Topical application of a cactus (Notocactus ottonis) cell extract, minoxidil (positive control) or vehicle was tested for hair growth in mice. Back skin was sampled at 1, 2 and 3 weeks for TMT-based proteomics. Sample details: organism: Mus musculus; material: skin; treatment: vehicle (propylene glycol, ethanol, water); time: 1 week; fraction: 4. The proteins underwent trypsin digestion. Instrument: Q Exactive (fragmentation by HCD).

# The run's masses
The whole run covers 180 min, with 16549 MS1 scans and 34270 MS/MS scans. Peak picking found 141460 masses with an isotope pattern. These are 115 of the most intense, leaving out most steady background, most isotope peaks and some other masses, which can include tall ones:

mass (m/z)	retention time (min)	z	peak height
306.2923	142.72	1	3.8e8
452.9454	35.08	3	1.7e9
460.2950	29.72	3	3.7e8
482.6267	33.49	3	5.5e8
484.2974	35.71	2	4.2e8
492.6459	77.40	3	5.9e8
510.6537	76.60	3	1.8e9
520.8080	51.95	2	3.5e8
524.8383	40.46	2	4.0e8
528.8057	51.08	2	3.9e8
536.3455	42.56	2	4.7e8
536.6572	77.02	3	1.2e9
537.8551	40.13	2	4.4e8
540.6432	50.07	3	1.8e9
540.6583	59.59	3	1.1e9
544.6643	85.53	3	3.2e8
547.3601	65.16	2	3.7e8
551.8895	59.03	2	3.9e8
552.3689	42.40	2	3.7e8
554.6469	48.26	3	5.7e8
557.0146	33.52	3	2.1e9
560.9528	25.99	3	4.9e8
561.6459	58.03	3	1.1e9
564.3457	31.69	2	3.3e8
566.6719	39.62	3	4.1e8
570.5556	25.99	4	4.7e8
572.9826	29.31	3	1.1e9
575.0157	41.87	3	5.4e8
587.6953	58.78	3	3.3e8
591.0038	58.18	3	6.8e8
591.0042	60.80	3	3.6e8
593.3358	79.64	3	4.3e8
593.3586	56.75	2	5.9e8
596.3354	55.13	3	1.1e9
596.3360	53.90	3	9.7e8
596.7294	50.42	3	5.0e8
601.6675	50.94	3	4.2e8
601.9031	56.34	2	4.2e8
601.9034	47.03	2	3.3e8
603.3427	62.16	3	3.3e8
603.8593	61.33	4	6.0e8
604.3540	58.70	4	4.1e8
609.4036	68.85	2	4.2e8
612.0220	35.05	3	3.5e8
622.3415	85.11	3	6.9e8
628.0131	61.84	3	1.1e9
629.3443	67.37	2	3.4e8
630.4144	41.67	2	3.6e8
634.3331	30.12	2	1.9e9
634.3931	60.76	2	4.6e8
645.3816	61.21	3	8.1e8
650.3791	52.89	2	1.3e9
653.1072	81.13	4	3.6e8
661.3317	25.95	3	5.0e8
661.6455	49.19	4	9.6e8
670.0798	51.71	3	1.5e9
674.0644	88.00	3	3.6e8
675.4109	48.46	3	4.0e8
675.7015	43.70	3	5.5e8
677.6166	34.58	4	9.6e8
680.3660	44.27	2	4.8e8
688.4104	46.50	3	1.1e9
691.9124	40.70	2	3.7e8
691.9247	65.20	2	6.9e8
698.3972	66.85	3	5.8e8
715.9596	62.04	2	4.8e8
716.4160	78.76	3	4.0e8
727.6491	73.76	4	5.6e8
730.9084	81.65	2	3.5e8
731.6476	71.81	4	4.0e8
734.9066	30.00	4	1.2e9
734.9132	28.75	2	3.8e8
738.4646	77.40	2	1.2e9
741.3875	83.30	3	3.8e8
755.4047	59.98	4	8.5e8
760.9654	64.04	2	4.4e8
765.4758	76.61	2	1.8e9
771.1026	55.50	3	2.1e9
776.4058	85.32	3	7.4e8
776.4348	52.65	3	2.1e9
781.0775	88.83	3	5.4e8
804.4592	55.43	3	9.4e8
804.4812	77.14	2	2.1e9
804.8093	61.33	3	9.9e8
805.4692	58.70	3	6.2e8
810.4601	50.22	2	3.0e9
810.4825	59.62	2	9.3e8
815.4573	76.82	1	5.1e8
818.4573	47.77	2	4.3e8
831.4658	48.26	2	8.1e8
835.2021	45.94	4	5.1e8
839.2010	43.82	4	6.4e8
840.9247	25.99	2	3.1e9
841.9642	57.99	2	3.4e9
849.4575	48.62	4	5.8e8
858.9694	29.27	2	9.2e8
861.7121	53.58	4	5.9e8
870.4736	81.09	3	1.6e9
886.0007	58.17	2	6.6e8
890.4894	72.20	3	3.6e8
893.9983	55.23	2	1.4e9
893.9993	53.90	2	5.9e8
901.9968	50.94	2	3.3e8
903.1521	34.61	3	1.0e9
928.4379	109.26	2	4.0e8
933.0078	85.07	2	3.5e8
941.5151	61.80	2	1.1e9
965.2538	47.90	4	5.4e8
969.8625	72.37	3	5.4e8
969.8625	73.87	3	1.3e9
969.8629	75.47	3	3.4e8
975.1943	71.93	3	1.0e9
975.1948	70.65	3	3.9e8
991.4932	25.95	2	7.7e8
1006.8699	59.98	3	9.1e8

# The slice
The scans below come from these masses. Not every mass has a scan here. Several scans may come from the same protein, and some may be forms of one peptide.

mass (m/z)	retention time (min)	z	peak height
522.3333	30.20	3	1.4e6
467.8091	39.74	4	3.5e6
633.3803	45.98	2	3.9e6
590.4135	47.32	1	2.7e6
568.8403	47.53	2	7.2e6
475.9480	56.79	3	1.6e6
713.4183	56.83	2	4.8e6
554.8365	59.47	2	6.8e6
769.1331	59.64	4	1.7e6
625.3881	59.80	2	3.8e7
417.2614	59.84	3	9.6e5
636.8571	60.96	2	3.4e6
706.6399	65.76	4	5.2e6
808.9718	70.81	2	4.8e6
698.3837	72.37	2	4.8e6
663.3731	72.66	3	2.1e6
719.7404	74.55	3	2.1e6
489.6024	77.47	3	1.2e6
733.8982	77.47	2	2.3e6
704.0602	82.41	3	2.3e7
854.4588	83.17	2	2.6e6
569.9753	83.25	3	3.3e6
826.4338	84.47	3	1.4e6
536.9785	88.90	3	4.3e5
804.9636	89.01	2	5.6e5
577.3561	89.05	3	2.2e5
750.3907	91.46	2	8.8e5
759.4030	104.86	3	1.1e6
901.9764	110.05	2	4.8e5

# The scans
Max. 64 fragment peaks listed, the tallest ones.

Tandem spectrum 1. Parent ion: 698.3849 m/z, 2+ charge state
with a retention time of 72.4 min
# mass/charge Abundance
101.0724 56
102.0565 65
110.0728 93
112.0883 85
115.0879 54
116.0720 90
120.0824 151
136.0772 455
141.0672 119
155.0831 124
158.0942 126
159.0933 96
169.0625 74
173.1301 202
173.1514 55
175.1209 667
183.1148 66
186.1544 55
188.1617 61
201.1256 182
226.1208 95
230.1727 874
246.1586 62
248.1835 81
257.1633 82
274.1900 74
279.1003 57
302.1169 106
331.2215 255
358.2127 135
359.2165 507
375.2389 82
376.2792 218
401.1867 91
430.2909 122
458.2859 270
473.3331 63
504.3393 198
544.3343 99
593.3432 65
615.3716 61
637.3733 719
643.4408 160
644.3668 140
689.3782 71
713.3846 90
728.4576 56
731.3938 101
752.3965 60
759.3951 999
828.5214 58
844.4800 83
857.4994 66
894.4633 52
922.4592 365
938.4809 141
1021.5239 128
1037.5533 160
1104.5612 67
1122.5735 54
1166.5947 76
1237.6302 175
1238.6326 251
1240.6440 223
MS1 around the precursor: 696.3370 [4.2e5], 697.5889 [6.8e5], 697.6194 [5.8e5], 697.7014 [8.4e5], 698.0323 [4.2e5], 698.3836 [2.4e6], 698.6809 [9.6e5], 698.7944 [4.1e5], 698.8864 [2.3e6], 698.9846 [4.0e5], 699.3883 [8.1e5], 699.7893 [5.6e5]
Marked peaks:
mz,ion
175.1209,y1 +R
274.1900,y2 +V
375.2389,y3 +T
637.3733,y5 +YV
752.3965,y6 +D
938.4809,y7 +W
1037.5533,y8 +V
359.2165,b1 +[TMT6plex]-E
458.2859,b2 +V
644.3668,b3 +W
759.3951,b4 +D
922.4592,b5 +Y
1021.5239,b6 +V
1122.5735,b7 +T
158.0942,y1-NH3
257.1633,y2-NH3
358.2127,y3-NH3
1104.5612,b7-H2O
331.2215,a1
430.2909,a2
894.4633,a5
689.3782,parent-H2O++
173.1301,int VT-CO
183.1148,int VT-H2O
201.1256,int VT
279.1003,int DY
302.1169,int WD
401.1867,int VWD
102.0565,imm E
112.0883,imm R-NH3
136.0772,imm Y
159.0933,imm W
230.1727,intact tag
Putative peptide: [TMT6plex]-EVWDYVTVR
Reliability: secure, 99%

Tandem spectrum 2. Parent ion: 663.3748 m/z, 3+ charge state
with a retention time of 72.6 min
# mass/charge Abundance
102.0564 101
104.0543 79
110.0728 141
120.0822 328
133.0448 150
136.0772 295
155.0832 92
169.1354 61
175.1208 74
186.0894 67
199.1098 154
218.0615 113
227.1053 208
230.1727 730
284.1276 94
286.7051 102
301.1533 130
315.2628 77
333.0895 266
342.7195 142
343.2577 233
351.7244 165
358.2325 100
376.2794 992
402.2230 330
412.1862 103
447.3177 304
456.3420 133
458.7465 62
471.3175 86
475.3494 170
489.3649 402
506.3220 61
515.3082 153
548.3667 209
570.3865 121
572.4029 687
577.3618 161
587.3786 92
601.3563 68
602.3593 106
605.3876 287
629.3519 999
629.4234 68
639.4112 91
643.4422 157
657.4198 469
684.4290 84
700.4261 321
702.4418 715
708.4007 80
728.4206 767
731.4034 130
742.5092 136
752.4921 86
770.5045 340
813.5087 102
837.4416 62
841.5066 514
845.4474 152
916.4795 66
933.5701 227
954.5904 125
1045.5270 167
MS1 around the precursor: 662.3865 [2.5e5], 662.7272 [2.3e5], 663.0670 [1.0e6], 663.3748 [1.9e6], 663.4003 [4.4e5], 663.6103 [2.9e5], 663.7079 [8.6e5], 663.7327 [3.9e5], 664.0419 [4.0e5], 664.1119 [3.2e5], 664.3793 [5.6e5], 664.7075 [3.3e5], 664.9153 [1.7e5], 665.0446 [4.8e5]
Marked peaks:
mz,ion
376.2794,y1 +K[TMT6plex]
447.3177,y2 +A
548.3667,y3 +T
605.3876,y4 +G
702.4418,y5 +P
351.7244,y5++
402.2230,b2 +[TMT6plex]-GD
515.3082,b3 +I
629.3519,b4 +N
728.4206,b5 +V
841.5066,b6 +L
954.5904,b7 +L
587.3786,y4-H2O
684.4290,y5-H2O
342.7195,y5-H2O++
601.3563,a4
700.4261,a5
813.5087,a6
155.0832,int PG
218.0615,int C[Carbamidomethyl]G
333.0895,int C[Carbamidomethyl]GD
133.0448,imm C(cam)
230.1727,intact tag
Putative peptide: [TMT6plex]-GDINVLLC[Carbamidomethyl]GDPGTAK[TMT6plex]
Reliability: secure, 99%

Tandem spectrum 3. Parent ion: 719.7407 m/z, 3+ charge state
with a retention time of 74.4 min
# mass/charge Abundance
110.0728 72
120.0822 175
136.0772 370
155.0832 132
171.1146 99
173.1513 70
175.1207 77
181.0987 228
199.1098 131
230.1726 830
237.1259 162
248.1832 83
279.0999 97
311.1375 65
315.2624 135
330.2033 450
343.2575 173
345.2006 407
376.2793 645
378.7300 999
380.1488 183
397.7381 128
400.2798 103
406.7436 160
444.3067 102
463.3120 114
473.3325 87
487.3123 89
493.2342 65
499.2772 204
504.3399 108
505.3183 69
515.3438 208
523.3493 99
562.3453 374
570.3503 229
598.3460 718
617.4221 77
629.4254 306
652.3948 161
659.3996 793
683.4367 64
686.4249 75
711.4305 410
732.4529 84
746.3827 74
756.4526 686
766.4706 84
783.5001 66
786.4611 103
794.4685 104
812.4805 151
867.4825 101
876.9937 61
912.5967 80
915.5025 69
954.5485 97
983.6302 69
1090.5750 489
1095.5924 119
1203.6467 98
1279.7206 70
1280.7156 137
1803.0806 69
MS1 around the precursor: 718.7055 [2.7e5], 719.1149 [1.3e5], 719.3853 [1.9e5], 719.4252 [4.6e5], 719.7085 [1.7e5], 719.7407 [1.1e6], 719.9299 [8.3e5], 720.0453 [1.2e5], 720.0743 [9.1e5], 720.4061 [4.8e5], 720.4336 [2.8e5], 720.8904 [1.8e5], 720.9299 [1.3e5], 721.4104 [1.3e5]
Marked peaks:
mz,ion
376.2793,y1 +K[TMT6plex]
505.3183,y2 +E
562.3453,y3 +G
659.3996,y4 +P
330.2033,y4++
756.4526,y5 +P
378.7300,y5++
954.5485,y7 +PT
345.2006,b1 +[TMT6plex]-D
499.2772,b3 +PG
598.3460,b4 +V
711.4305,b5 +I
812.4805,b6 +T
1090.5750,b8 +YD
1203.6467,b9 +L
487.3123,y2-H2O
794.4685,b6-H2O
570.3503,a4
683.4367,a5
155.0832,int PG
171.1146,int PT-CO
181.0987,int PT-H2O
199.1098,int PT
279.0999,int YD
380.1488,int TYD
493.2342,int ITYD
136.0772,imm Y
230.1726,intact tag
Putative peptide: [TMT6plex]-DPGVITYDLPTPPGEK[TMT6plex]
Reliability: secure, 99%

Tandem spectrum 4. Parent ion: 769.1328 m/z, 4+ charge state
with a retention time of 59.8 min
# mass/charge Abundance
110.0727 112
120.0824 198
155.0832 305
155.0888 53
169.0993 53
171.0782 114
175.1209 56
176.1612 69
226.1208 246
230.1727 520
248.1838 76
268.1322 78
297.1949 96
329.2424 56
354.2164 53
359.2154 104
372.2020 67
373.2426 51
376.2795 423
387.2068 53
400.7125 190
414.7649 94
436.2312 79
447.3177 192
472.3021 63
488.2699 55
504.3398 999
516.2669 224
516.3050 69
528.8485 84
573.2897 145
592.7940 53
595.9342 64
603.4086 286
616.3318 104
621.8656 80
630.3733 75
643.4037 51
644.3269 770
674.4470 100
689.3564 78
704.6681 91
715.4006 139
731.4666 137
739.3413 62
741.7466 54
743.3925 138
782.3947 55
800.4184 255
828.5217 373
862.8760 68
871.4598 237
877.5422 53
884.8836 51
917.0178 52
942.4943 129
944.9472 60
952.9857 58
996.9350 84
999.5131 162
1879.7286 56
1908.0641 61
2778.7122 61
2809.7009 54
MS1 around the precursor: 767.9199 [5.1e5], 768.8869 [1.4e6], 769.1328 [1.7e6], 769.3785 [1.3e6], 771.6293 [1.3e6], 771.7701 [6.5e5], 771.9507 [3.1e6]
Marked peaks: nothing assigned
Putative peptide: no confident match

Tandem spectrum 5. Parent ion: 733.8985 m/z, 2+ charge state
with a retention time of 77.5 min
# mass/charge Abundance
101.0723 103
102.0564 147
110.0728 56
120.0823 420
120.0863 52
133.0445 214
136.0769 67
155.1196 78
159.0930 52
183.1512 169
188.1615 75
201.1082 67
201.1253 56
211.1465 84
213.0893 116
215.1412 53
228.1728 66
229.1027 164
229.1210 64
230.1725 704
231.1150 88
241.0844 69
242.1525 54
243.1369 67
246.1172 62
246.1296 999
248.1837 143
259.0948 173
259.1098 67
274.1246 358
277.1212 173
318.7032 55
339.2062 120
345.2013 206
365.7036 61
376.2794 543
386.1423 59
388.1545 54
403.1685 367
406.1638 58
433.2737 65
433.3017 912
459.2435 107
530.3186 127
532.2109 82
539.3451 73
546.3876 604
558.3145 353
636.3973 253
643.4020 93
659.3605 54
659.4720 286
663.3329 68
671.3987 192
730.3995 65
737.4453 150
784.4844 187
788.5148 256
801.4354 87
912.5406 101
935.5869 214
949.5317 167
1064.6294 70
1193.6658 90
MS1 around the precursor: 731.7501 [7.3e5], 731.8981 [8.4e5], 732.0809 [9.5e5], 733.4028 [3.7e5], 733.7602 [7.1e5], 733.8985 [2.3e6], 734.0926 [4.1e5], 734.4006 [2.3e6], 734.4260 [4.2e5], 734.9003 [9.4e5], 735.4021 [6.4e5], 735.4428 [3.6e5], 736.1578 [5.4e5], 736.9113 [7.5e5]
Marked peaks:
mz,ion
376.2794,y1 +K[TMT6plex]
433.3017,y2 +G
546.3876,y3 +L
659.4720,y4 +L
788.5148,y5 +E
935.5869,y6 +F
1064.6294,y7 +E
1193.6658,y8 +E
274.1246,b2 +C[Carbamidomethyl]L
403.1685,b3 +E
532.2109,b4 +E
133.0445,a1
246.1296,a2
215.1412,int LE-CO
241.0844,int EE-H2O
243.1369,int LE
259.0948,int EE
259.1098,int EF-H2O
277.1212,int EF
388.1545,int EEF-H2O
406.1638,int EEF
102.0564,imm E
120.0823,imm F
230.1725,intact tag
Putative peptide: C[Carbamidomethyl]LEEFELLGK[TMT6plex]
Reliability: secure, 99%

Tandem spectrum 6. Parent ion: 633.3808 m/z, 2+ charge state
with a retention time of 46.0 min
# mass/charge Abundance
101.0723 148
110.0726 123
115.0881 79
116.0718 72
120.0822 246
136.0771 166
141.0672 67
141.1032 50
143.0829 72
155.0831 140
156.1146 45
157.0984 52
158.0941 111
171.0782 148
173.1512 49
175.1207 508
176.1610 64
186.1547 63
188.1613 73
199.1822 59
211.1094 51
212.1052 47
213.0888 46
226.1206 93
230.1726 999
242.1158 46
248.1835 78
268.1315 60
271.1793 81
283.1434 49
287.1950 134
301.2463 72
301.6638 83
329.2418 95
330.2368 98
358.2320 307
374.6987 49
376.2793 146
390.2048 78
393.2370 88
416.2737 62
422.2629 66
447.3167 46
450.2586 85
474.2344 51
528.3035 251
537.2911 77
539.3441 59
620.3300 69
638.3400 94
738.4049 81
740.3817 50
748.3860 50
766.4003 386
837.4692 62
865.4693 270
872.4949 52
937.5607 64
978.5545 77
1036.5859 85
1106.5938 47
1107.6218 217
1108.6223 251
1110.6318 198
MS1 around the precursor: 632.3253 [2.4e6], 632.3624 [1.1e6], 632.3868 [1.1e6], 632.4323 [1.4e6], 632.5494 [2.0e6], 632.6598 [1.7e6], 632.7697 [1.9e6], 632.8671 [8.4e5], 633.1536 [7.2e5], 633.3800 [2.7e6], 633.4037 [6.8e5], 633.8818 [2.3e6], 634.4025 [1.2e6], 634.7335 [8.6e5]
Marked peaks:
mz,ion
175.1207,y1 +R
287.1950,b1 +[TMT6plex]-G
450.2586,b2 +Y
537.2911,b3 +S
638.3400,b4 +T
766.4003,b5 +Q
865.4693,b6 +V
978.5545,b7 +L
158.0941,y1-NH3
271.1793,y2-NH3
620.3300,b4-H2O
748.3860,b5-H2O
422.2629,a2
738.4049,a5
837.4692,a6
101.0723,imm Q
136.0771,imm Y
230.1726,intact tag
Putative peptide: [TMT6plex]-GYSTQVLLR
Reliability: secure, 99%

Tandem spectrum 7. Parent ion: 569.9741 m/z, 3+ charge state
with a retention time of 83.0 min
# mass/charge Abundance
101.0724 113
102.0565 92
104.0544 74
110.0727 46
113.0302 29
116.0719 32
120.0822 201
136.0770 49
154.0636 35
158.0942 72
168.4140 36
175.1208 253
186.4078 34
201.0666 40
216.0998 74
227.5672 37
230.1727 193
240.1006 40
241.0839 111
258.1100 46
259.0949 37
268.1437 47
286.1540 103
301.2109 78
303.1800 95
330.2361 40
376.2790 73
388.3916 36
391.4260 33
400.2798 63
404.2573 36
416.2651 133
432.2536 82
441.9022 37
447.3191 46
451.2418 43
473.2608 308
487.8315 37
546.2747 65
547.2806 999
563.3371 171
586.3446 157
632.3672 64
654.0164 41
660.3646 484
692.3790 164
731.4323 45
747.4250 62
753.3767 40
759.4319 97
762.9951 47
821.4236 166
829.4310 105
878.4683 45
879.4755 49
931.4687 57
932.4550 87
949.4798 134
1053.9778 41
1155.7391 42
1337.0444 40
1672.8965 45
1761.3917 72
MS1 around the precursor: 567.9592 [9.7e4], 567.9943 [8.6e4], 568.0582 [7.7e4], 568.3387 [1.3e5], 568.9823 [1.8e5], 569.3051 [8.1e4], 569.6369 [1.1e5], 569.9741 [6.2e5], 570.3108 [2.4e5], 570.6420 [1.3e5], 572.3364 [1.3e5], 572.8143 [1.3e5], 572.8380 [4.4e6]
Marked peaks:
mz,ion
175.1208,y1 +R
303.1800,y2 +Q
416.2651,y3 +L
563.3371,y4 +F
692.3790,y5 +E
821.4236,y6 +E
949.4798,y7 +Q
301.2109,b1 +[TMT6plex]-A
432.2536,b2 +M
547.2806,b3 +D
660.3646,b4 +L
759.4319,b5 +V
158.0942,y1-NH3
286.1540,y2-NH3
931.4687,y7-H2O
932.4550,y7-NH3
404.2573,a2
632.3672,a4
240.1006,int QE-H2O
241.0839,int EE-H2O
258.1100,int QE
259.0949,int EE
101.0724,imm Q
102.0565,imm E
104.0544,imm M
120.0822,imm F
230.1727,intact tag
Putative peptide: [TMT6plex]-AMDLVQEEFLQR
Reliability: secure, 99%

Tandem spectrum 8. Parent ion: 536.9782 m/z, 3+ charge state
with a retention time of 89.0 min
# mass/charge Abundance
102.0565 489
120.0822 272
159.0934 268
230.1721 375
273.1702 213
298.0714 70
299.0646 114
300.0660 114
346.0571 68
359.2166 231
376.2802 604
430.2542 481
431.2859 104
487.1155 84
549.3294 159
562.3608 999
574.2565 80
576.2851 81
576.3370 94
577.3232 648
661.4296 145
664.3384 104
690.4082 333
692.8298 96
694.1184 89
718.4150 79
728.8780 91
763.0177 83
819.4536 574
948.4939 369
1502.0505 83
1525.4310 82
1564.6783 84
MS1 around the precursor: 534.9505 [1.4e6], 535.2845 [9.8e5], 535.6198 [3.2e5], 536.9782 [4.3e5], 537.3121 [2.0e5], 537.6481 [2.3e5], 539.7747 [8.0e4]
Marked peaks:
mz,ion
376.2802,y1 +K[TMT6plex]
562.3608,y2 +W
661.4296,y3 +V
359.2166,b1 +[TMT6plex]-E
430.2542,b2 +A
577.3232,b3 +F
690.4082,b4 +L
819.4536,b5 +E
948.4939,b6 +E
273.1702,y2-NH3++
549.3294,a3
102.0565,imm E
120.0822,imm F
159.0934,imm W
230.1721,intact tag
Putative peptide: [TMT6plex]-EAFLEEVWK[TMT6plex]
Reliability: secure, 99%

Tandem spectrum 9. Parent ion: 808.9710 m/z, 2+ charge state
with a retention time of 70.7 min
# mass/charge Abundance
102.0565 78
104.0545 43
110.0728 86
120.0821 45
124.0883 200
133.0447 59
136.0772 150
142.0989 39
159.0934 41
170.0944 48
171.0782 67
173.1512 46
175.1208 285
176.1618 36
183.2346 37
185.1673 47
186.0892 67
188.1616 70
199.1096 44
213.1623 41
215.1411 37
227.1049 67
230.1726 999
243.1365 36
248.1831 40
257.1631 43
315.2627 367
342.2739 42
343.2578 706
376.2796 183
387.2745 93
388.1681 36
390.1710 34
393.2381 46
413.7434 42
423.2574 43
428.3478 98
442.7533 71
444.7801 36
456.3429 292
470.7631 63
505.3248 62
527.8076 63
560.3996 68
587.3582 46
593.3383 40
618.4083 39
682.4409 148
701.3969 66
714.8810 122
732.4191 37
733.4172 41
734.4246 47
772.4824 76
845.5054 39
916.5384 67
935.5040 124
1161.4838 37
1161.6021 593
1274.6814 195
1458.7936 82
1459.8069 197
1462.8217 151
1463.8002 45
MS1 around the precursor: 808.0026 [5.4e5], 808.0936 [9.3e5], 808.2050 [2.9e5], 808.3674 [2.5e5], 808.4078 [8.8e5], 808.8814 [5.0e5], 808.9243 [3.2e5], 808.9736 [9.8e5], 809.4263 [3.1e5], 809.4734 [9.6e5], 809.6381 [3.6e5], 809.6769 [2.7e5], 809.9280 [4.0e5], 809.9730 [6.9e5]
Marked peaks:
mz,ion
175.1208,y1 +R
387.2745,y3 +IV
587.3582,y5 +AE
701.3969,y6 +N
935.5040,y8 +YA
1161.6021,y10 +PE
1274.6814,y11 +L
343.2578,b1 +[TMT6plex]-L
456.3429,b2 +L
682.4409,b4 +PE
845.5054,b5 +Y
916.5384,b6 +A
257.1631,y2-NH3
315.2627,a1
428.3478,a2
185.1673,int IV-CO
186.0892,int AN
199.1096,int PE-CO
213.1623,int IV
215.1411,int EI-CO
227.1049,int PE
243.1365,int EI
390.1710,int PEY
102.0565,imm E
136.0772,imm Y
230.1726,intact tag
Putative peptide: [TMT6plex]-LLPEYANAEIVR
Reliability: secure, 99%

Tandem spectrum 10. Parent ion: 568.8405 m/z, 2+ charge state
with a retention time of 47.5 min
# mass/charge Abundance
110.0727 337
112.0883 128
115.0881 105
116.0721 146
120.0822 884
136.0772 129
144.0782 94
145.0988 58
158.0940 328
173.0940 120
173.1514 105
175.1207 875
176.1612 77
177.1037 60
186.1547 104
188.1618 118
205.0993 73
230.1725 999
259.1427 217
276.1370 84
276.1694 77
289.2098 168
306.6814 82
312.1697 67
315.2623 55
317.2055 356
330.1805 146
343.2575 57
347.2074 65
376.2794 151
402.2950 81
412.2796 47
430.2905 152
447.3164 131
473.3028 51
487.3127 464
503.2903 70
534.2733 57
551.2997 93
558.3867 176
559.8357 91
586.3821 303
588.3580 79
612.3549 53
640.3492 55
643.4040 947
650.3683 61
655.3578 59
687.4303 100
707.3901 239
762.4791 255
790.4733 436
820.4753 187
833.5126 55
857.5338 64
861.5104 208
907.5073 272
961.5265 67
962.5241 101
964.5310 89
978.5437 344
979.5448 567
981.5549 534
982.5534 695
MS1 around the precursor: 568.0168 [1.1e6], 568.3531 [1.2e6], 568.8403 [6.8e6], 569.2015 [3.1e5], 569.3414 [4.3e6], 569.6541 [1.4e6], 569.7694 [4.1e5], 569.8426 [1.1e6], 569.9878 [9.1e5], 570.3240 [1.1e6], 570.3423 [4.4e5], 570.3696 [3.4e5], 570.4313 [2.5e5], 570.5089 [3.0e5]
Marked peaks:
mz,ion
175.1207,y1 +R
276.1694,y2 +T
347.2074,y3 +A
551.2997,y5 +GF
650.3683,y6 +V
707.3901,y7 +G
820.4753,y8 +L
317.2055,b1 +[TMT6plex]-S
430.2905,b2 +L
487.3127,b3 +G
586.3821,b4 +V
643.4040,b5 +G
790.4733,b6 +F
861.5104,b7 +A
158.0940,y1-NH3
259.1427,y2-NH3
330.1805,y3-NH3
534.2733,y5-NH3
412.2796,b2-H2O
289.2098,a1
402.2950,a2
558.3867,a4
762.4791,a6
833.5126,a7
559.8357,parent-H2O++
145.0988,int AT-CO
173.0940,int AT
177.1037,int GF-CO
205.0993,int GF
276.1370,int GFA
112.0883,imm R-NH3
120.0822,imm F
230.1725,intact tag
Putative peptide: [TMT6plex]-SLGVGFATR
Reliability: secure, 99%

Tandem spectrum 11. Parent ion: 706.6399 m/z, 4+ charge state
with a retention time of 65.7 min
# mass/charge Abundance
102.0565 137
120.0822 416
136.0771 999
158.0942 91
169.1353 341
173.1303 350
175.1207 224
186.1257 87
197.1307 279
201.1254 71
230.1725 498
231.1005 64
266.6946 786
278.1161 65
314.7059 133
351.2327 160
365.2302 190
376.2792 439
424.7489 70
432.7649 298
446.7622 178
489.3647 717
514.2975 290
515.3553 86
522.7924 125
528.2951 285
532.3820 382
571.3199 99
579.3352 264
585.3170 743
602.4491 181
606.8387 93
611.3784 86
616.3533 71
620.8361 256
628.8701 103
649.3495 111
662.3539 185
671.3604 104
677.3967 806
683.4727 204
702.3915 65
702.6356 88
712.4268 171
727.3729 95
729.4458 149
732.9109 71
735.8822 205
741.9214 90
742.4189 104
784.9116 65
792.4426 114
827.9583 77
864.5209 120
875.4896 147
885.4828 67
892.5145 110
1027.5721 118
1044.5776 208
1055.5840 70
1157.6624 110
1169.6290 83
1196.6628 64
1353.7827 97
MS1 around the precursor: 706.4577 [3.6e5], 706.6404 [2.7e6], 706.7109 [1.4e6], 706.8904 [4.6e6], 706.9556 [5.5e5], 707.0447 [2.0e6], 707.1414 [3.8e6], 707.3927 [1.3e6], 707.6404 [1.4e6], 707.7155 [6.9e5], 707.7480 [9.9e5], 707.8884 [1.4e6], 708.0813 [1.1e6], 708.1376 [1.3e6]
Marked peaks:
mz,ion
175.1207,y1 +R
532.3820,y2 +K[TMT6plex]
266.6946,y2++
1044.5776,y6
522.7924,y6++
1157.6624,y7 +I
579.3352,y7++
628.8701,y8++ +V
1353.7827,y9 +P
677.3967,y9++
741.9214,y10++ +E
792.4426,y11++ +T
827.9583,y12++ +A
314.7059,b3++ +[TMT6plex]-RLE
729.4458,b4 +T
365.2302,b4++
892.5145,b5 +Y
446.7622,b5++
1055.5840,b6 +Y
528.2951,b6++
1169.6290,b7 +N
585.3170,b7++
620.8361,b8++ +A
671.3604,b9++ +T
735.8822,b10++ +E
158.0942,y1-NH3
515.3553,y2-NH3
732.9109,y10-H2O++
611.3784,b3-NH3
712.4268,b4-NH3
875.4896,b5-NH3
662.3539,b9-H2O++
727.3729,b10-NH3++
864.5209,a5
169.1353,int PV-CO
173.1303,int IS-CO
197.1307,int PV
201.1254,int IS
231.1005,int ET
278.1161,int YN
102.0565,imm E
120.0822,imm F
136.0771,imm Y
230.1725,intact tag
742.4189,y10++ M+1
Putative peptide: [TMT6plex]-RLETYYNATEPVISFYDK[TMT6plex]R
Reliability: secure, 99%

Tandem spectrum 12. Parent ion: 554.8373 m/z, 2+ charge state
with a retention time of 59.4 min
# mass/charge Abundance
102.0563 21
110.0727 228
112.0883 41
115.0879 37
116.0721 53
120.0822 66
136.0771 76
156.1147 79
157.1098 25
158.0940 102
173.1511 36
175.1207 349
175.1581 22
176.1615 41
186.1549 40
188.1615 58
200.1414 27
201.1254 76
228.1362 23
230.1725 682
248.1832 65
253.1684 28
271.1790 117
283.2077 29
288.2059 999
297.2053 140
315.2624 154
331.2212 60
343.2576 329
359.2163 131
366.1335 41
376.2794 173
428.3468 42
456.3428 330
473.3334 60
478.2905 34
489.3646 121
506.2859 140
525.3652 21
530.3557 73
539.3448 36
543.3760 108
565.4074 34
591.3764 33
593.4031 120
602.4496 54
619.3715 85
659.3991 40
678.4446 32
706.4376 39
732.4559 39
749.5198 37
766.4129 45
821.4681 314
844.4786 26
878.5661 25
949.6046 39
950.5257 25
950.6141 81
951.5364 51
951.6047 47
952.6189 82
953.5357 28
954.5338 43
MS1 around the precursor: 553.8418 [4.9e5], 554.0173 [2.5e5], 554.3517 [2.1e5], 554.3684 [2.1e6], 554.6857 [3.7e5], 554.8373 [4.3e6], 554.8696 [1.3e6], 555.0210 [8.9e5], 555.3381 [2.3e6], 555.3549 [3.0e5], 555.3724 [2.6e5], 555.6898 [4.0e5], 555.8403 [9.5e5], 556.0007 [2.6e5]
Marked peaks:
mz,ion
175.1207,y1 +R
288.2059,y2 +L
766.4129,y6
343.2576,b1 +[TMT6plex]-L
456.3428,b2 +I
543.3760,b3 +S
706.4376,b4 +Y
821.4681,b5 +D
157.1098,y1-H2O
158.0940,y1-NH3
271.1790,y2-NH3
525.3652,b3-H2O
315.2624,a1
428.3468,a2
678.4446,a4
201.1254,int IS
366.1335,int SYD
112.0883,imm R-NH3
136.0771,imm Y
230.1725,intact tag
Putative peptide: [TMT6plex]-LISYDLR
Reliability: secure, 99%

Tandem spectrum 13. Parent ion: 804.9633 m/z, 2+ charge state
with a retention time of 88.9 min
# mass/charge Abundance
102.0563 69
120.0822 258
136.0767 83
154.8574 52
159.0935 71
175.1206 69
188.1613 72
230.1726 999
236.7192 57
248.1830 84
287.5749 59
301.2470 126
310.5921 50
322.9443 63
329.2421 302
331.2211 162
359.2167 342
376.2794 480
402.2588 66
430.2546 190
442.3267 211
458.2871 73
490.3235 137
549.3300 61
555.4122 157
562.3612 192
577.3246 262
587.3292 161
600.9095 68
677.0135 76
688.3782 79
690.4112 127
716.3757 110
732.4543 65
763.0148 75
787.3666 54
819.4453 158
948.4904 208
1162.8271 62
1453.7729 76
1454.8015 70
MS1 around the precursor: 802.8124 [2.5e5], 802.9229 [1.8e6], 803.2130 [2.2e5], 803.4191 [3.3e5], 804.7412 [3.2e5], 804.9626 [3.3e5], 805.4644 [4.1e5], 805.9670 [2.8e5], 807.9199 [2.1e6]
Same neutral mass as scan 8, in a different charge state and at about the same time. Shared peaks include that scan's b1, b2, b3, b4, b6, y1 and y2.
Marked peaks:
mz,ion
376.2794,y1 +K[TMT6plex]
562.3612,y2 +W
359.2167,b1 +[TMT6plex]-E
430.2546,b2 +A
577.3246,b3 +F
690.4112,b4 +L
948.4904,b6 +EE
331.2211,a1
402.2588,a2
549.3300,a3
102.0563,imm E
120.0822,imm F
159.0935,imm W
230.1726,intact tag
Putative peptide: [TMT6plex]-EAFLEEVWK[TMT6plex]
Reliability: secure, 99%

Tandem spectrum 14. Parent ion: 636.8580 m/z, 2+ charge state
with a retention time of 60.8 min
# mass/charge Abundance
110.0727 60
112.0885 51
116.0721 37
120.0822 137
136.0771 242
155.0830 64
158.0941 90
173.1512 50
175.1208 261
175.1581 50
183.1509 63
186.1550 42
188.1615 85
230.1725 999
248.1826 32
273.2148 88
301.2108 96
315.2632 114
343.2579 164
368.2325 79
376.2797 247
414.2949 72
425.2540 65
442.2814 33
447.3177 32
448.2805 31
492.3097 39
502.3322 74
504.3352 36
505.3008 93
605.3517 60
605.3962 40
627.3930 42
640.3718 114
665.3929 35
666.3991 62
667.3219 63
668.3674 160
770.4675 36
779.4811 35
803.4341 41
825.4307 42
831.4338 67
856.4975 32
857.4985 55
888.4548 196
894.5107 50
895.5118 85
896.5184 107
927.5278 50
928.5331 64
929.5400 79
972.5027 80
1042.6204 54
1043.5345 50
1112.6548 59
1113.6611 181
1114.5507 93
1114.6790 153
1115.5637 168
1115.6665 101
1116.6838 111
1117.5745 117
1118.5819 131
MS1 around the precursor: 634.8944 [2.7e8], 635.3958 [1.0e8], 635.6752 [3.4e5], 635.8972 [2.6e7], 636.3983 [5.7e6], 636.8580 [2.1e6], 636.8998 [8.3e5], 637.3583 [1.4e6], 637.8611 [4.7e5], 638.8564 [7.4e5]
Marked peaks:
mz,ion
175.1208,y1 +R
442.2814,y4 +GPL
605.3517,y5 +Y
825.4307,y7 +GY
972.5027,y8 +F
301.2108,b1 +[TMT6plex]-A
448.2805,b2 +F
505.3008,b3 +G
668.3674,b4 +Y
831.4338,b5 +Y
888.4548,b6 +G
158.0941,y1-NH3
368.2325,y3-NH3
425.2540,y4-NH3
273.2148,a1
640.3718,a4
803.4341,a5
112.0885,imm R-NH3
120.0822,imm F
136.0771,imm Y
230.1725,intact tag
Putative peptide: [TMT6plex]-AFGYYGPLR
Reliability: secure, 99%

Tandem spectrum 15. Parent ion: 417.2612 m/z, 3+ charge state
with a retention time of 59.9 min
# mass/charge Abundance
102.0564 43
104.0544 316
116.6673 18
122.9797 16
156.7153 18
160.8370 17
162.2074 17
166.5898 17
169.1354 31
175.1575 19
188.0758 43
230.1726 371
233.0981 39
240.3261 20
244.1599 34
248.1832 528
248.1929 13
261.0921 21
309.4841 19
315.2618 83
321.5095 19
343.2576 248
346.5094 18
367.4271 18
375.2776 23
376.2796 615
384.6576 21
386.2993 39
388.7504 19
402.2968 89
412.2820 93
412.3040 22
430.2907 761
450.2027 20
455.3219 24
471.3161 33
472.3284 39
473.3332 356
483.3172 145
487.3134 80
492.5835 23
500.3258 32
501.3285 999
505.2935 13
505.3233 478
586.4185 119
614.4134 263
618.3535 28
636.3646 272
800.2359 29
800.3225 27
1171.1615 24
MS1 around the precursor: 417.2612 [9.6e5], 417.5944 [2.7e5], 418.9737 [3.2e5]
Marked peaks:
mz,ion
376.2796,y1 +K[TMT6plex]
505.3233,y2 +E
636.3646,y3 +M
343.2576,b1 +[TMT6plex]-L
430.2907,b2 +S
501.3285,b3 +A
614.4134,b4 +I
487.3134,y2-H2O
244.1599,y2-H2O++
618.3535,y3-H2O
412.2820,b2-H2O
483.3172,b3-H2O
315.2618,a1
402.2968,a2
473.3332,a3
586.4185,a4
233.0981,int ME-CO
261.0921,int ME
102.0564,imm E
104.0544,imm M
230.1726,intact tag
Putative peptide: [TMT6plex]-LSAIMEK[TMT6plex]
Reliability: secure, 99%

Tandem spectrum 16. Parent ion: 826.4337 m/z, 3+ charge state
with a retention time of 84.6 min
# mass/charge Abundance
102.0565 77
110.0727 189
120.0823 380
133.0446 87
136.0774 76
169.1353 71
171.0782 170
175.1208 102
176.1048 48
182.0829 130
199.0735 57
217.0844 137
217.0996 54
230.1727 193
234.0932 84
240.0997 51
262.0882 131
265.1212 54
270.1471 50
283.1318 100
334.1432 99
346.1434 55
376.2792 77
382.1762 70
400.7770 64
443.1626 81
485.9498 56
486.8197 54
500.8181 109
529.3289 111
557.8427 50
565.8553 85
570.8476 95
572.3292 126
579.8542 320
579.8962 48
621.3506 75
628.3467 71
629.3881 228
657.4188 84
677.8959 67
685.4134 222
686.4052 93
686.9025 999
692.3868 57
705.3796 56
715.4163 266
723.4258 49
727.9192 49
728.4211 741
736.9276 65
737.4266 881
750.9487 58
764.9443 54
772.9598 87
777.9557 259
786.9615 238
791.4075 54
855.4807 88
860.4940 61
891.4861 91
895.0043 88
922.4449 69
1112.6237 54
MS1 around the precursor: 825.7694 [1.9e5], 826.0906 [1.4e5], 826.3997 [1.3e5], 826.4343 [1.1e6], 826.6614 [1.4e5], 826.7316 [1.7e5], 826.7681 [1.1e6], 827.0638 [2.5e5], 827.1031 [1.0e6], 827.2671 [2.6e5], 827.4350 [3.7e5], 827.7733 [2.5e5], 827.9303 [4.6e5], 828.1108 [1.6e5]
Marked peaks:
mz,ion
182.0829,y1 +Y
283.1318,y2 +T
443.1626,y3 +C[Carbamidomethyl]
400.7770,b3++ +[TMT6plex]-K[TMT6plex]VN
500.8181,b5++ +AE
529.3289,b6++ +G
579.8542,b7++ +T
629.3881,b8++ +V
686.9025,b9++ +D
737.4266,b10++ +T
786.9615,b11++ +V
860.4940,b12++ +F
265.1212,y2-H2O
570.8476,b7-H2O++
677.8959,b9-H2O++
728.4211,b10-H2O++
777.9557,b11-H2O++
895.0043,b13-H2O++
199.0735,int DT-H2O
217.0844,int DT
234.0932,int C[Carbamidomethyl]T-CO
262.0882,int C[Carbamidomethyl]T
102.0565,imm E
120.0823,imm F
133.0446,imm C(cam)
136.0774,imm Y
230.1727,intact tag
Putative peptide: [TMT6plex]-K[TMT6plex]VNAEGTVDTVFSEVC[Carbamidomethyl]TY
Reliability: secure, 99%

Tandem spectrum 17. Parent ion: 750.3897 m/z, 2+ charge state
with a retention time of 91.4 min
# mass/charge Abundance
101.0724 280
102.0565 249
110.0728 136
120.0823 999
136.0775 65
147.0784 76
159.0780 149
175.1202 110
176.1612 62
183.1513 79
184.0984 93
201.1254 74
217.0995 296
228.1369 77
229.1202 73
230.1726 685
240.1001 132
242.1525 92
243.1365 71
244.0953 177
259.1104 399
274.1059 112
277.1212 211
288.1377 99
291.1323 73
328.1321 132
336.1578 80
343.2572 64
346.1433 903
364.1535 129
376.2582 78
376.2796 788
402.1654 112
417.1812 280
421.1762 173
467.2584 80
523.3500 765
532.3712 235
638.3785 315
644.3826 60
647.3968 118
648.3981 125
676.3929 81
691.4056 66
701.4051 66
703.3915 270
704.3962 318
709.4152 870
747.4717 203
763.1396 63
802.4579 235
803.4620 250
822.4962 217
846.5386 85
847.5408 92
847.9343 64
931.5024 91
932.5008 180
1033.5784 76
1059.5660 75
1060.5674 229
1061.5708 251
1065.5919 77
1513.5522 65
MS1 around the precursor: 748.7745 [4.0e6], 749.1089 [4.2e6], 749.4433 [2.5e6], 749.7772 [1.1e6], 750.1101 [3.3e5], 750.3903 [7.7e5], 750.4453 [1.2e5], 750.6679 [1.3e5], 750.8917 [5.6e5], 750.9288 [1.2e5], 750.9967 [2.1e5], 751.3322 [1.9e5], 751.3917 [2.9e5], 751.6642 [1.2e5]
Marked peaks:
mz,ion
376.2796,y1 +K[TMT6plex]
523.3500,y2 +F
638.3785,y3 +D
709.4152,y4 +A
822.4962,y5 +I
1065.5919,y7 +DQ
277.1212,b2 +[Acetyl]-SF
364.1535,b3 +S
691.4056,y4-H2O
259.1104,b2-H2O
346.1433,b3-H2O
417.1812,b4-H2O
102.0565,a1
336.1578,a3
159.0780,int SA
242.1525,int QI
244.0953,int DQ
274.1059,int SAD
402.1654,int SADQ
421.1762,int FSAD
101.0724,imm Q
120.0823,imm F
230.1726,intact tag
Putative peptide: [Acetyl]-SFSADQIADFK[TMT6plex]
Reliability: secure, 99%

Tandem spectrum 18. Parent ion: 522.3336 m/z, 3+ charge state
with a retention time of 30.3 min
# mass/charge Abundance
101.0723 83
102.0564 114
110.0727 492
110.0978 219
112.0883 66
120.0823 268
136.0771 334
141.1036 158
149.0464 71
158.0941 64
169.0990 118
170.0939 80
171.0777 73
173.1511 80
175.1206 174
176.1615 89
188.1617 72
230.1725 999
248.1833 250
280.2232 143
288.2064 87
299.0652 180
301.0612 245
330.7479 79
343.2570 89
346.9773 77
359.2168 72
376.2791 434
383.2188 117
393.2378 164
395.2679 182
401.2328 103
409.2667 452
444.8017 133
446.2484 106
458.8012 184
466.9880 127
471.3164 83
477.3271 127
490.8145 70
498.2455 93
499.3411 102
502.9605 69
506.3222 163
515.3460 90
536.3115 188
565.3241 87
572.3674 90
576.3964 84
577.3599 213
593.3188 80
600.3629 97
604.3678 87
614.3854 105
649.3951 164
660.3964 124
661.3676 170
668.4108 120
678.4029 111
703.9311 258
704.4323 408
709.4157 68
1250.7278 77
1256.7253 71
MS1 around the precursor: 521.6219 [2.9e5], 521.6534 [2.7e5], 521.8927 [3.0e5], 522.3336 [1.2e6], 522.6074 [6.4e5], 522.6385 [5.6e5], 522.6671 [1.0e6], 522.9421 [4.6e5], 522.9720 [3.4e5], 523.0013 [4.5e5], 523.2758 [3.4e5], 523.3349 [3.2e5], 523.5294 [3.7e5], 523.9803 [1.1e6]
Marked peaks:
mz,ion
376.2791,y1 +K[TMT6plex]
536.3115,y2 +C[Carbamidomethyl]
649.3951,y3 +L
409.2667,b3++ +[TMT6plex]-K[TMT6plex]TE
458.8012,b4++ +V
515.3460,b5++ +L
102.0564,imm E
230.1725,intact tag
Putative peptide: [TMT6plex]-K[TMT6plex]TEVLC[Carbamidomethyl]K[TMT6plex]
Reliability: probable, 90%

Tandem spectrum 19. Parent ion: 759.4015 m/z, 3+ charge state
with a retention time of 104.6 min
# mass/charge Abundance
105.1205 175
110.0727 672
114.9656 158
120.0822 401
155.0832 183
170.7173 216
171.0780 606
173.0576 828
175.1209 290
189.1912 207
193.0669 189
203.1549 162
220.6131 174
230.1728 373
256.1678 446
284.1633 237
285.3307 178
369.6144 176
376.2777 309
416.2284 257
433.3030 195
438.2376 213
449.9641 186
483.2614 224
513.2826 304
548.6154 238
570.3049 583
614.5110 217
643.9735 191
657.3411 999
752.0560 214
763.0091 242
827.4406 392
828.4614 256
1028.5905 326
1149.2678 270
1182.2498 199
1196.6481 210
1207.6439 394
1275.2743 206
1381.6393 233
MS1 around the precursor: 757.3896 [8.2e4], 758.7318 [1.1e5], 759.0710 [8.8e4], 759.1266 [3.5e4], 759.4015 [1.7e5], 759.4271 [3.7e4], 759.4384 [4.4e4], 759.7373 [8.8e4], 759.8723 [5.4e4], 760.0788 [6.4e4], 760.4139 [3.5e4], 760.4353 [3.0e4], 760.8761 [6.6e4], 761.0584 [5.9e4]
Marked peaks: nothing assigned
Putative peptide: not identified

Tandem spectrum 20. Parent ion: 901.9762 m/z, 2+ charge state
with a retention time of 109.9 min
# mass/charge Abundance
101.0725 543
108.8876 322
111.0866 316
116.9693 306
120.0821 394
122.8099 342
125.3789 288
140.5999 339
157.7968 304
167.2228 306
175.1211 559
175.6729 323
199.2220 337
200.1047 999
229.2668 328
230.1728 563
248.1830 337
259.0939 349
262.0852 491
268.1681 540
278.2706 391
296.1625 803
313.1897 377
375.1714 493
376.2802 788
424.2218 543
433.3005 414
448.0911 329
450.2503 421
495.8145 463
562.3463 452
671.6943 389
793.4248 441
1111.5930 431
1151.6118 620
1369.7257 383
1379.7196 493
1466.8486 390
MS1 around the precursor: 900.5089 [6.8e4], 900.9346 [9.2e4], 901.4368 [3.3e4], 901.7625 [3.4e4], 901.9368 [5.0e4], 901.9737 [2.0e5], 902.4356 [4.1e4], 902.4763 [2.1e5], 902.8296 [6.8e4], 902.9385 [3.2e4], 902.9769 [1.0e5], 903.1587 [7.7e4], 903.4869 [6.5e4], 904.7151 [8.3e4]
Marked peaks: nothing assigned
Putative peptide: no confident match

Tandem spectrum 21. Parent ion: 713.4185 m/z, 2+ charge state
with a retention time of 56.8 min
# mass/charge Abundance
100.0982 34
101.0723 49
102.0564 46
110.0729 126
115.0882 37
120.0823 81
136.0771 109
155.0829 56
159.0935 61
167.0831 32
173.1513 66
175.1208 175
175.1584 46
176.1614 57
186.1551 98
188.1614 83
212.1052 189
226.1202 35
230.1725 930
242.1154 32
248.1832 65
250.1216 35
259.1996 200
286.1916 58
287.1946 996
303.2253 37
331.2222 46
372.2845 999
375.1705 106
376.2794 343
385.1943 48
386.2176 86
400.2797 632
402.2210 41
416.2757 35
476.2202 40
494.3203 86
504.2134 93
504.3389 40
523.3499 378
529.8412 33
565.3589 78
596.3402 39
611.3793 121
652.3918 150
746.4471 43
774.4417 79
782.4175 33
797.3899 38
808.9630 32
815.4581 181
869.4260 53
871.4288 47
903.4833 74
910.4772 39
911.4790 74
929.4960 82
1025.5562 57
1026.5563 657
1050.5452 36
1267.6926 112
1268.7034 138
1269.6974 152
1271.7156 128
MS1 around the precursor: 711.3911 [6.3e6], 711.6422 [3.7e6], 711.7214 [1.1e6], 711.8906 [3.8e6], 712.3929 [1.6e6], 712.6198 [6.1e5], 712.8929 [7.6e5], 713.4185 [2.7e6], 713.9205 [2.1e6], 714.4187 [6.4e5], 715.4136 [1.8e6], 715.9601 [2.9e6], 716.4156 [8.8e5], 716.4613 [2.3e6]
Marked peaks:
mz,ion
376.2794,y1 +K[TMT6plex]
523.3499,y2 +F
652.3918,y3 +E
815.4581,y4 +Y
929.4960,y5 +N
1026.5563,y6 +P
287.1946,b1 +[TMT6plex]-G
400.2797,b2 +I
611.3793,b4 +PN
774.4417,b5 +Y
903.4833,b6 +E
259.1996,a1
372.2845,a2
746.4471,a5
212.1052,int PN
375.1705,int PNY
504.2134,int PNYE
102.0564,imm E
120.0823,imm F
136.0771,imm Y
230.1725,intact tag
Putative peptide: [TMT6plex]-GIPNYEFK[TMT6plex]
Reliability: secure, 99%

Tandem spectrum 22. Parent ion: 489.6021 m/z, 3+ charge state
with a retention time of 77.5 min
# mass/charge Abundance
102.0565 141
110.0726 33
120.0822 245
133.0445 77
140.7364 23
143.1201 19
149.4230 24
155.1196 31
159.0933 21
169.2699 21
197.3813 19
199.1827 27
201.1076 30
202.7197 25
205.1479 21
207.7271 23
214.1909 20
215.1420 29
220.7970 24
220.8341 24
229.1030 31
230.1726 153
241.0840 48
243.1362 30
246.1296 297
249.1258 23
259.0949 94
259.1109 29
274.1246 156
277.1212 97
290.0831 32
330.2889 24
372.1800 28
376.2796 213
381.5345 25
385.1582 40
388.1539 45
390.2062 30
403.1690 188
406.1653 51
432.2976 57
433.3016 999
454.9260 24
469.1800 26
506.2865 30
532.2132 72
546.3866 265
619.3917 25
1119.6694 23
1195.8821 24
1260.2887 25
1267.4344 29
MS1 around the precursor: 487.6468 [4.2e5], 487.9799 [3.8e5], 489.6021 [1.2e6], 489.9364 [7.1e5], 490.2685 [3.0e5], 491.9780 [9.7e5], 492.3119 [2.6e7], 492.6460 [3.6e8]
The same neutral mass as scan 5, in a different charge state and at about the same time. Shared peaks include that scan's b2, b3, b4, y1, y2 and y3.
Marked peaks:
mz,ion
376.2796,y1 +K[TMT6plex]
433.3016,y2 +G
546.3866,y3 +L
274.1246,b2 +C[Carbamidomethyl]L
403.1690,b3 +E
532.2132,b4 +E
385.1582,b3-H2O
133.0445,a1
246.1296,a2
215.1420,int LE-CO
241.0840,int EE-H2O
243.1362,int LE
249.1258,int EF-CO
259.0949,int EE
259.1109,int EF-H2O
277.1212,int EF
372.1800,int LEE
388.1539,int EEF-H2O
390.2062,int FEL
406.1653,int EEF
102.0565,imm E
120.0822,imm F
230.1726,intact tag
Putative peptide: C[Carbamidomethyl]LEEFELLGK[TMT6plex]
Reliability: secure, 99%

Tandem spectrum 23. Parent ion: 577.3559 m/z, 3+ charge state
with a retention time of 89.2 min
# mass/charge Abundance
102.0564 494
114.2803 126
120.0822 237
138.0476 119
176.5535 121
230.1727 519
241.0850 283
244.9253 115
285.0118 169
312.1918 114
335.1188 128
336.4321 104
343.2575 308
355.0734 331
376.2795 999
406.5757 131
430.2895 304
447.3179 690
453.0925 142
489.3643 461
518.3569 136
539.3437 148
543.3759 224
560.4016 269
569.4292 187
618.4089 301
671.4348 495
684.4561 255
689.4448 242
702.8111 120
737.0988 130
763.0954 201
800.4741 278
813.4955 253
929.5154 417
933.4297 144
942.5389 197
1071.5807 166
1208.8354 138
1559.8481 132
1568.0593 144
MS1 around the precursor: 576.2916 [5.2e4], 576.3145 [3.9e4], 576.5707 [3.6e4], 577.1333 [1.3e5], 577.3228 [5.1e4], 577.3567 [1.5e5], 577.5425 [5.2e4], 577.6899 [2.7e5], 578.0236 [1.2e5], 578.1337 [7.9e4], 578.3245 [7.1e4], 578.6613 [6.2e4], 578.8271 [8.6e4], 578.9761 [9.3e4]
Marked peaks:
mz,ion
376.2795,y1 +K[TMT6plex]
447.3179,y2 +A
560.4016,y3 +L
343.2575,b1 +[TMT6plex]-L
569.4292,b3 +LL
684.4561,b4 +D
813.4955,b5 +E
942.5389,b6 +E
1071.5807,b7 +E
430.2895,y2-NH3
543.3759,y3-NH3
102.0564,imm E
230.1727,intact tag
Putative peptide: [TMT6plex]-LLLDEEEVLAK[TMT6plex]
Reliability: secure, 99%

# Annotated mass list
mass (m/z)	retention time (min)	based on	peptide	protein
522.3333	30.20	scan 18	[TMT6plex]-K[TMT6plex]TEVLC[Carbamidomethyl]K[TMT6plex]	Cpt2
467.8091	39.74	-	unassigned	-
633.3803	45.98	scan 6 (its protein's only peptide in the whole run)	[TMT6plex]-GYSTQVLLR	Entpd2 (rests on one peptide)
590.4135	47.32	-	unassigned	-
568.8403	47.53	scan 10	[TMT6plex]-SLGVGFATR	Fabp3
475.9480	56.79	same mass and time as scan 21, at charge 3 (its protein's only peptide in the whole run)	[TMT6plex]-GIPNYEFK[TMT6plex]	Ufd1 (rests on one peptide)
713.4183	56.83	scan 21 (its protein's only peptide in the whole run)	[TMT6plex]-GIPNYEFK[TMT6plex]	Ufd1 (rests on one peptide)
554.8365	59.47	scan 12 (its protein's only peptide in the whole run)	[TMT6plex]-LISYDLR	Lipe (rests on one peptide)
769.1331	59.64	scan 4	unassigned	-
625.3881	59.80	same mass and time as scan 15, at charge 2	[TMT6plex]-LSAIMEK[TMT6plex]	Ak1
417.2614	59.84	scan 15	[TMT6plex]-LSAIMEK[TMT6plex]	Ak1
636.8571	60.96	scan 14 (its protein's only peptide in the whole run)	[TMT6plex]-AFGYYGPLR	Srsf3 (rests on one peptide)
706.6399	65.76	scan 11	[TMT6plex]-RLETYYNATEPVISFYDK[TMT6plex]R	Ak1
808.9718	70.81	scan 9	[TMT6plex]-LLPEYANAEIVR	Myg1
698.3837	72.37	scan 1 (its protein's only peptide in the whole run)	[TMT6plex]-EVWDYVTVR	Scpep1 (rests on one peptide)
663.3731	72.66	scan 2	[TMT6plex]-GDINVLLC[Carbamidomethyl]GDPGTAK[TMT6plex]	Mcm2
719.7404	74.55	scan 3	[TMT6plex]-DPGVITYDLPTPPGEK[TMT6plex]	Vars1
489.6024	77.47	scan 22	C[Carbamidomethyl]LEEFELLGK[TMT6plex]	Eif3c
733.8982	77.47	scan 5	C[Carbamidomethyl]LEEFELLGK[TMT6plex]	Eif3c
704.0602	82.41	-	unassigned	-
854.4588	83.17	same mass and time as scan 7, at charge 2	[TMT6plex]-AMDLVQEEFLQR	Myg1
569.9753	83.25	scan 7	[TMT6plex]-AMDLVQEEFLQR	Myg1
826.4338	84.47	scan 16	[TMT6plex]-K[TMT6plex]VNAEGTVDTVFSEVC[Carbamidomethyl]TY	Ak1
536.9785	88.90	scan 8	[TMT6plex]-EAFLEEVWK[TMT6plex]	Vars1
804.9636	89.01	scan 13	[TMT6plex]-EAFLEEVWK[TMT6plex]	Vars1
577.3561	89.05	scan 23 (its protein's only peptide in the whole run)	[TMT6plex]-LLLDEEEVLAK[TMT6plex]	Trim14 (rests on one peptide)
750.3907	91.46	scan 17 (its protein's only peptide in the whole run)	[Acetyl]-SFSADQIADFK[TMT6plex]	Myl1 (or a close relative) (rests on one peptide)
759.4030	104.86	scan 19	unassigned	-
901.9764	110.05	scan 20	unassigned	-

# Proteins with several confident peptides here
- Scans 3, 8 and 13: 2 peptides of Valine--tRNA ligase (Vars1, Q9Z1Q9, Mus musculus). These scans cover residues 273-288 and 409-417 of its 1263 residues.
- Scans 7 and 9: 2 peptides of MYG1 exonuclease (Myg1, Q9JK81, Mus musculus). These scans cover residues 66-77 and 219-230 of its 380 residues.
- Scans 11, 15 and 16: 3 peptides of Adenylate kinase isoenzyme 1 (Ak1, Q9R0Y5, Mus musculus). These scans cover residues 57-63, 149-167 and 172-189 of its 194 residues.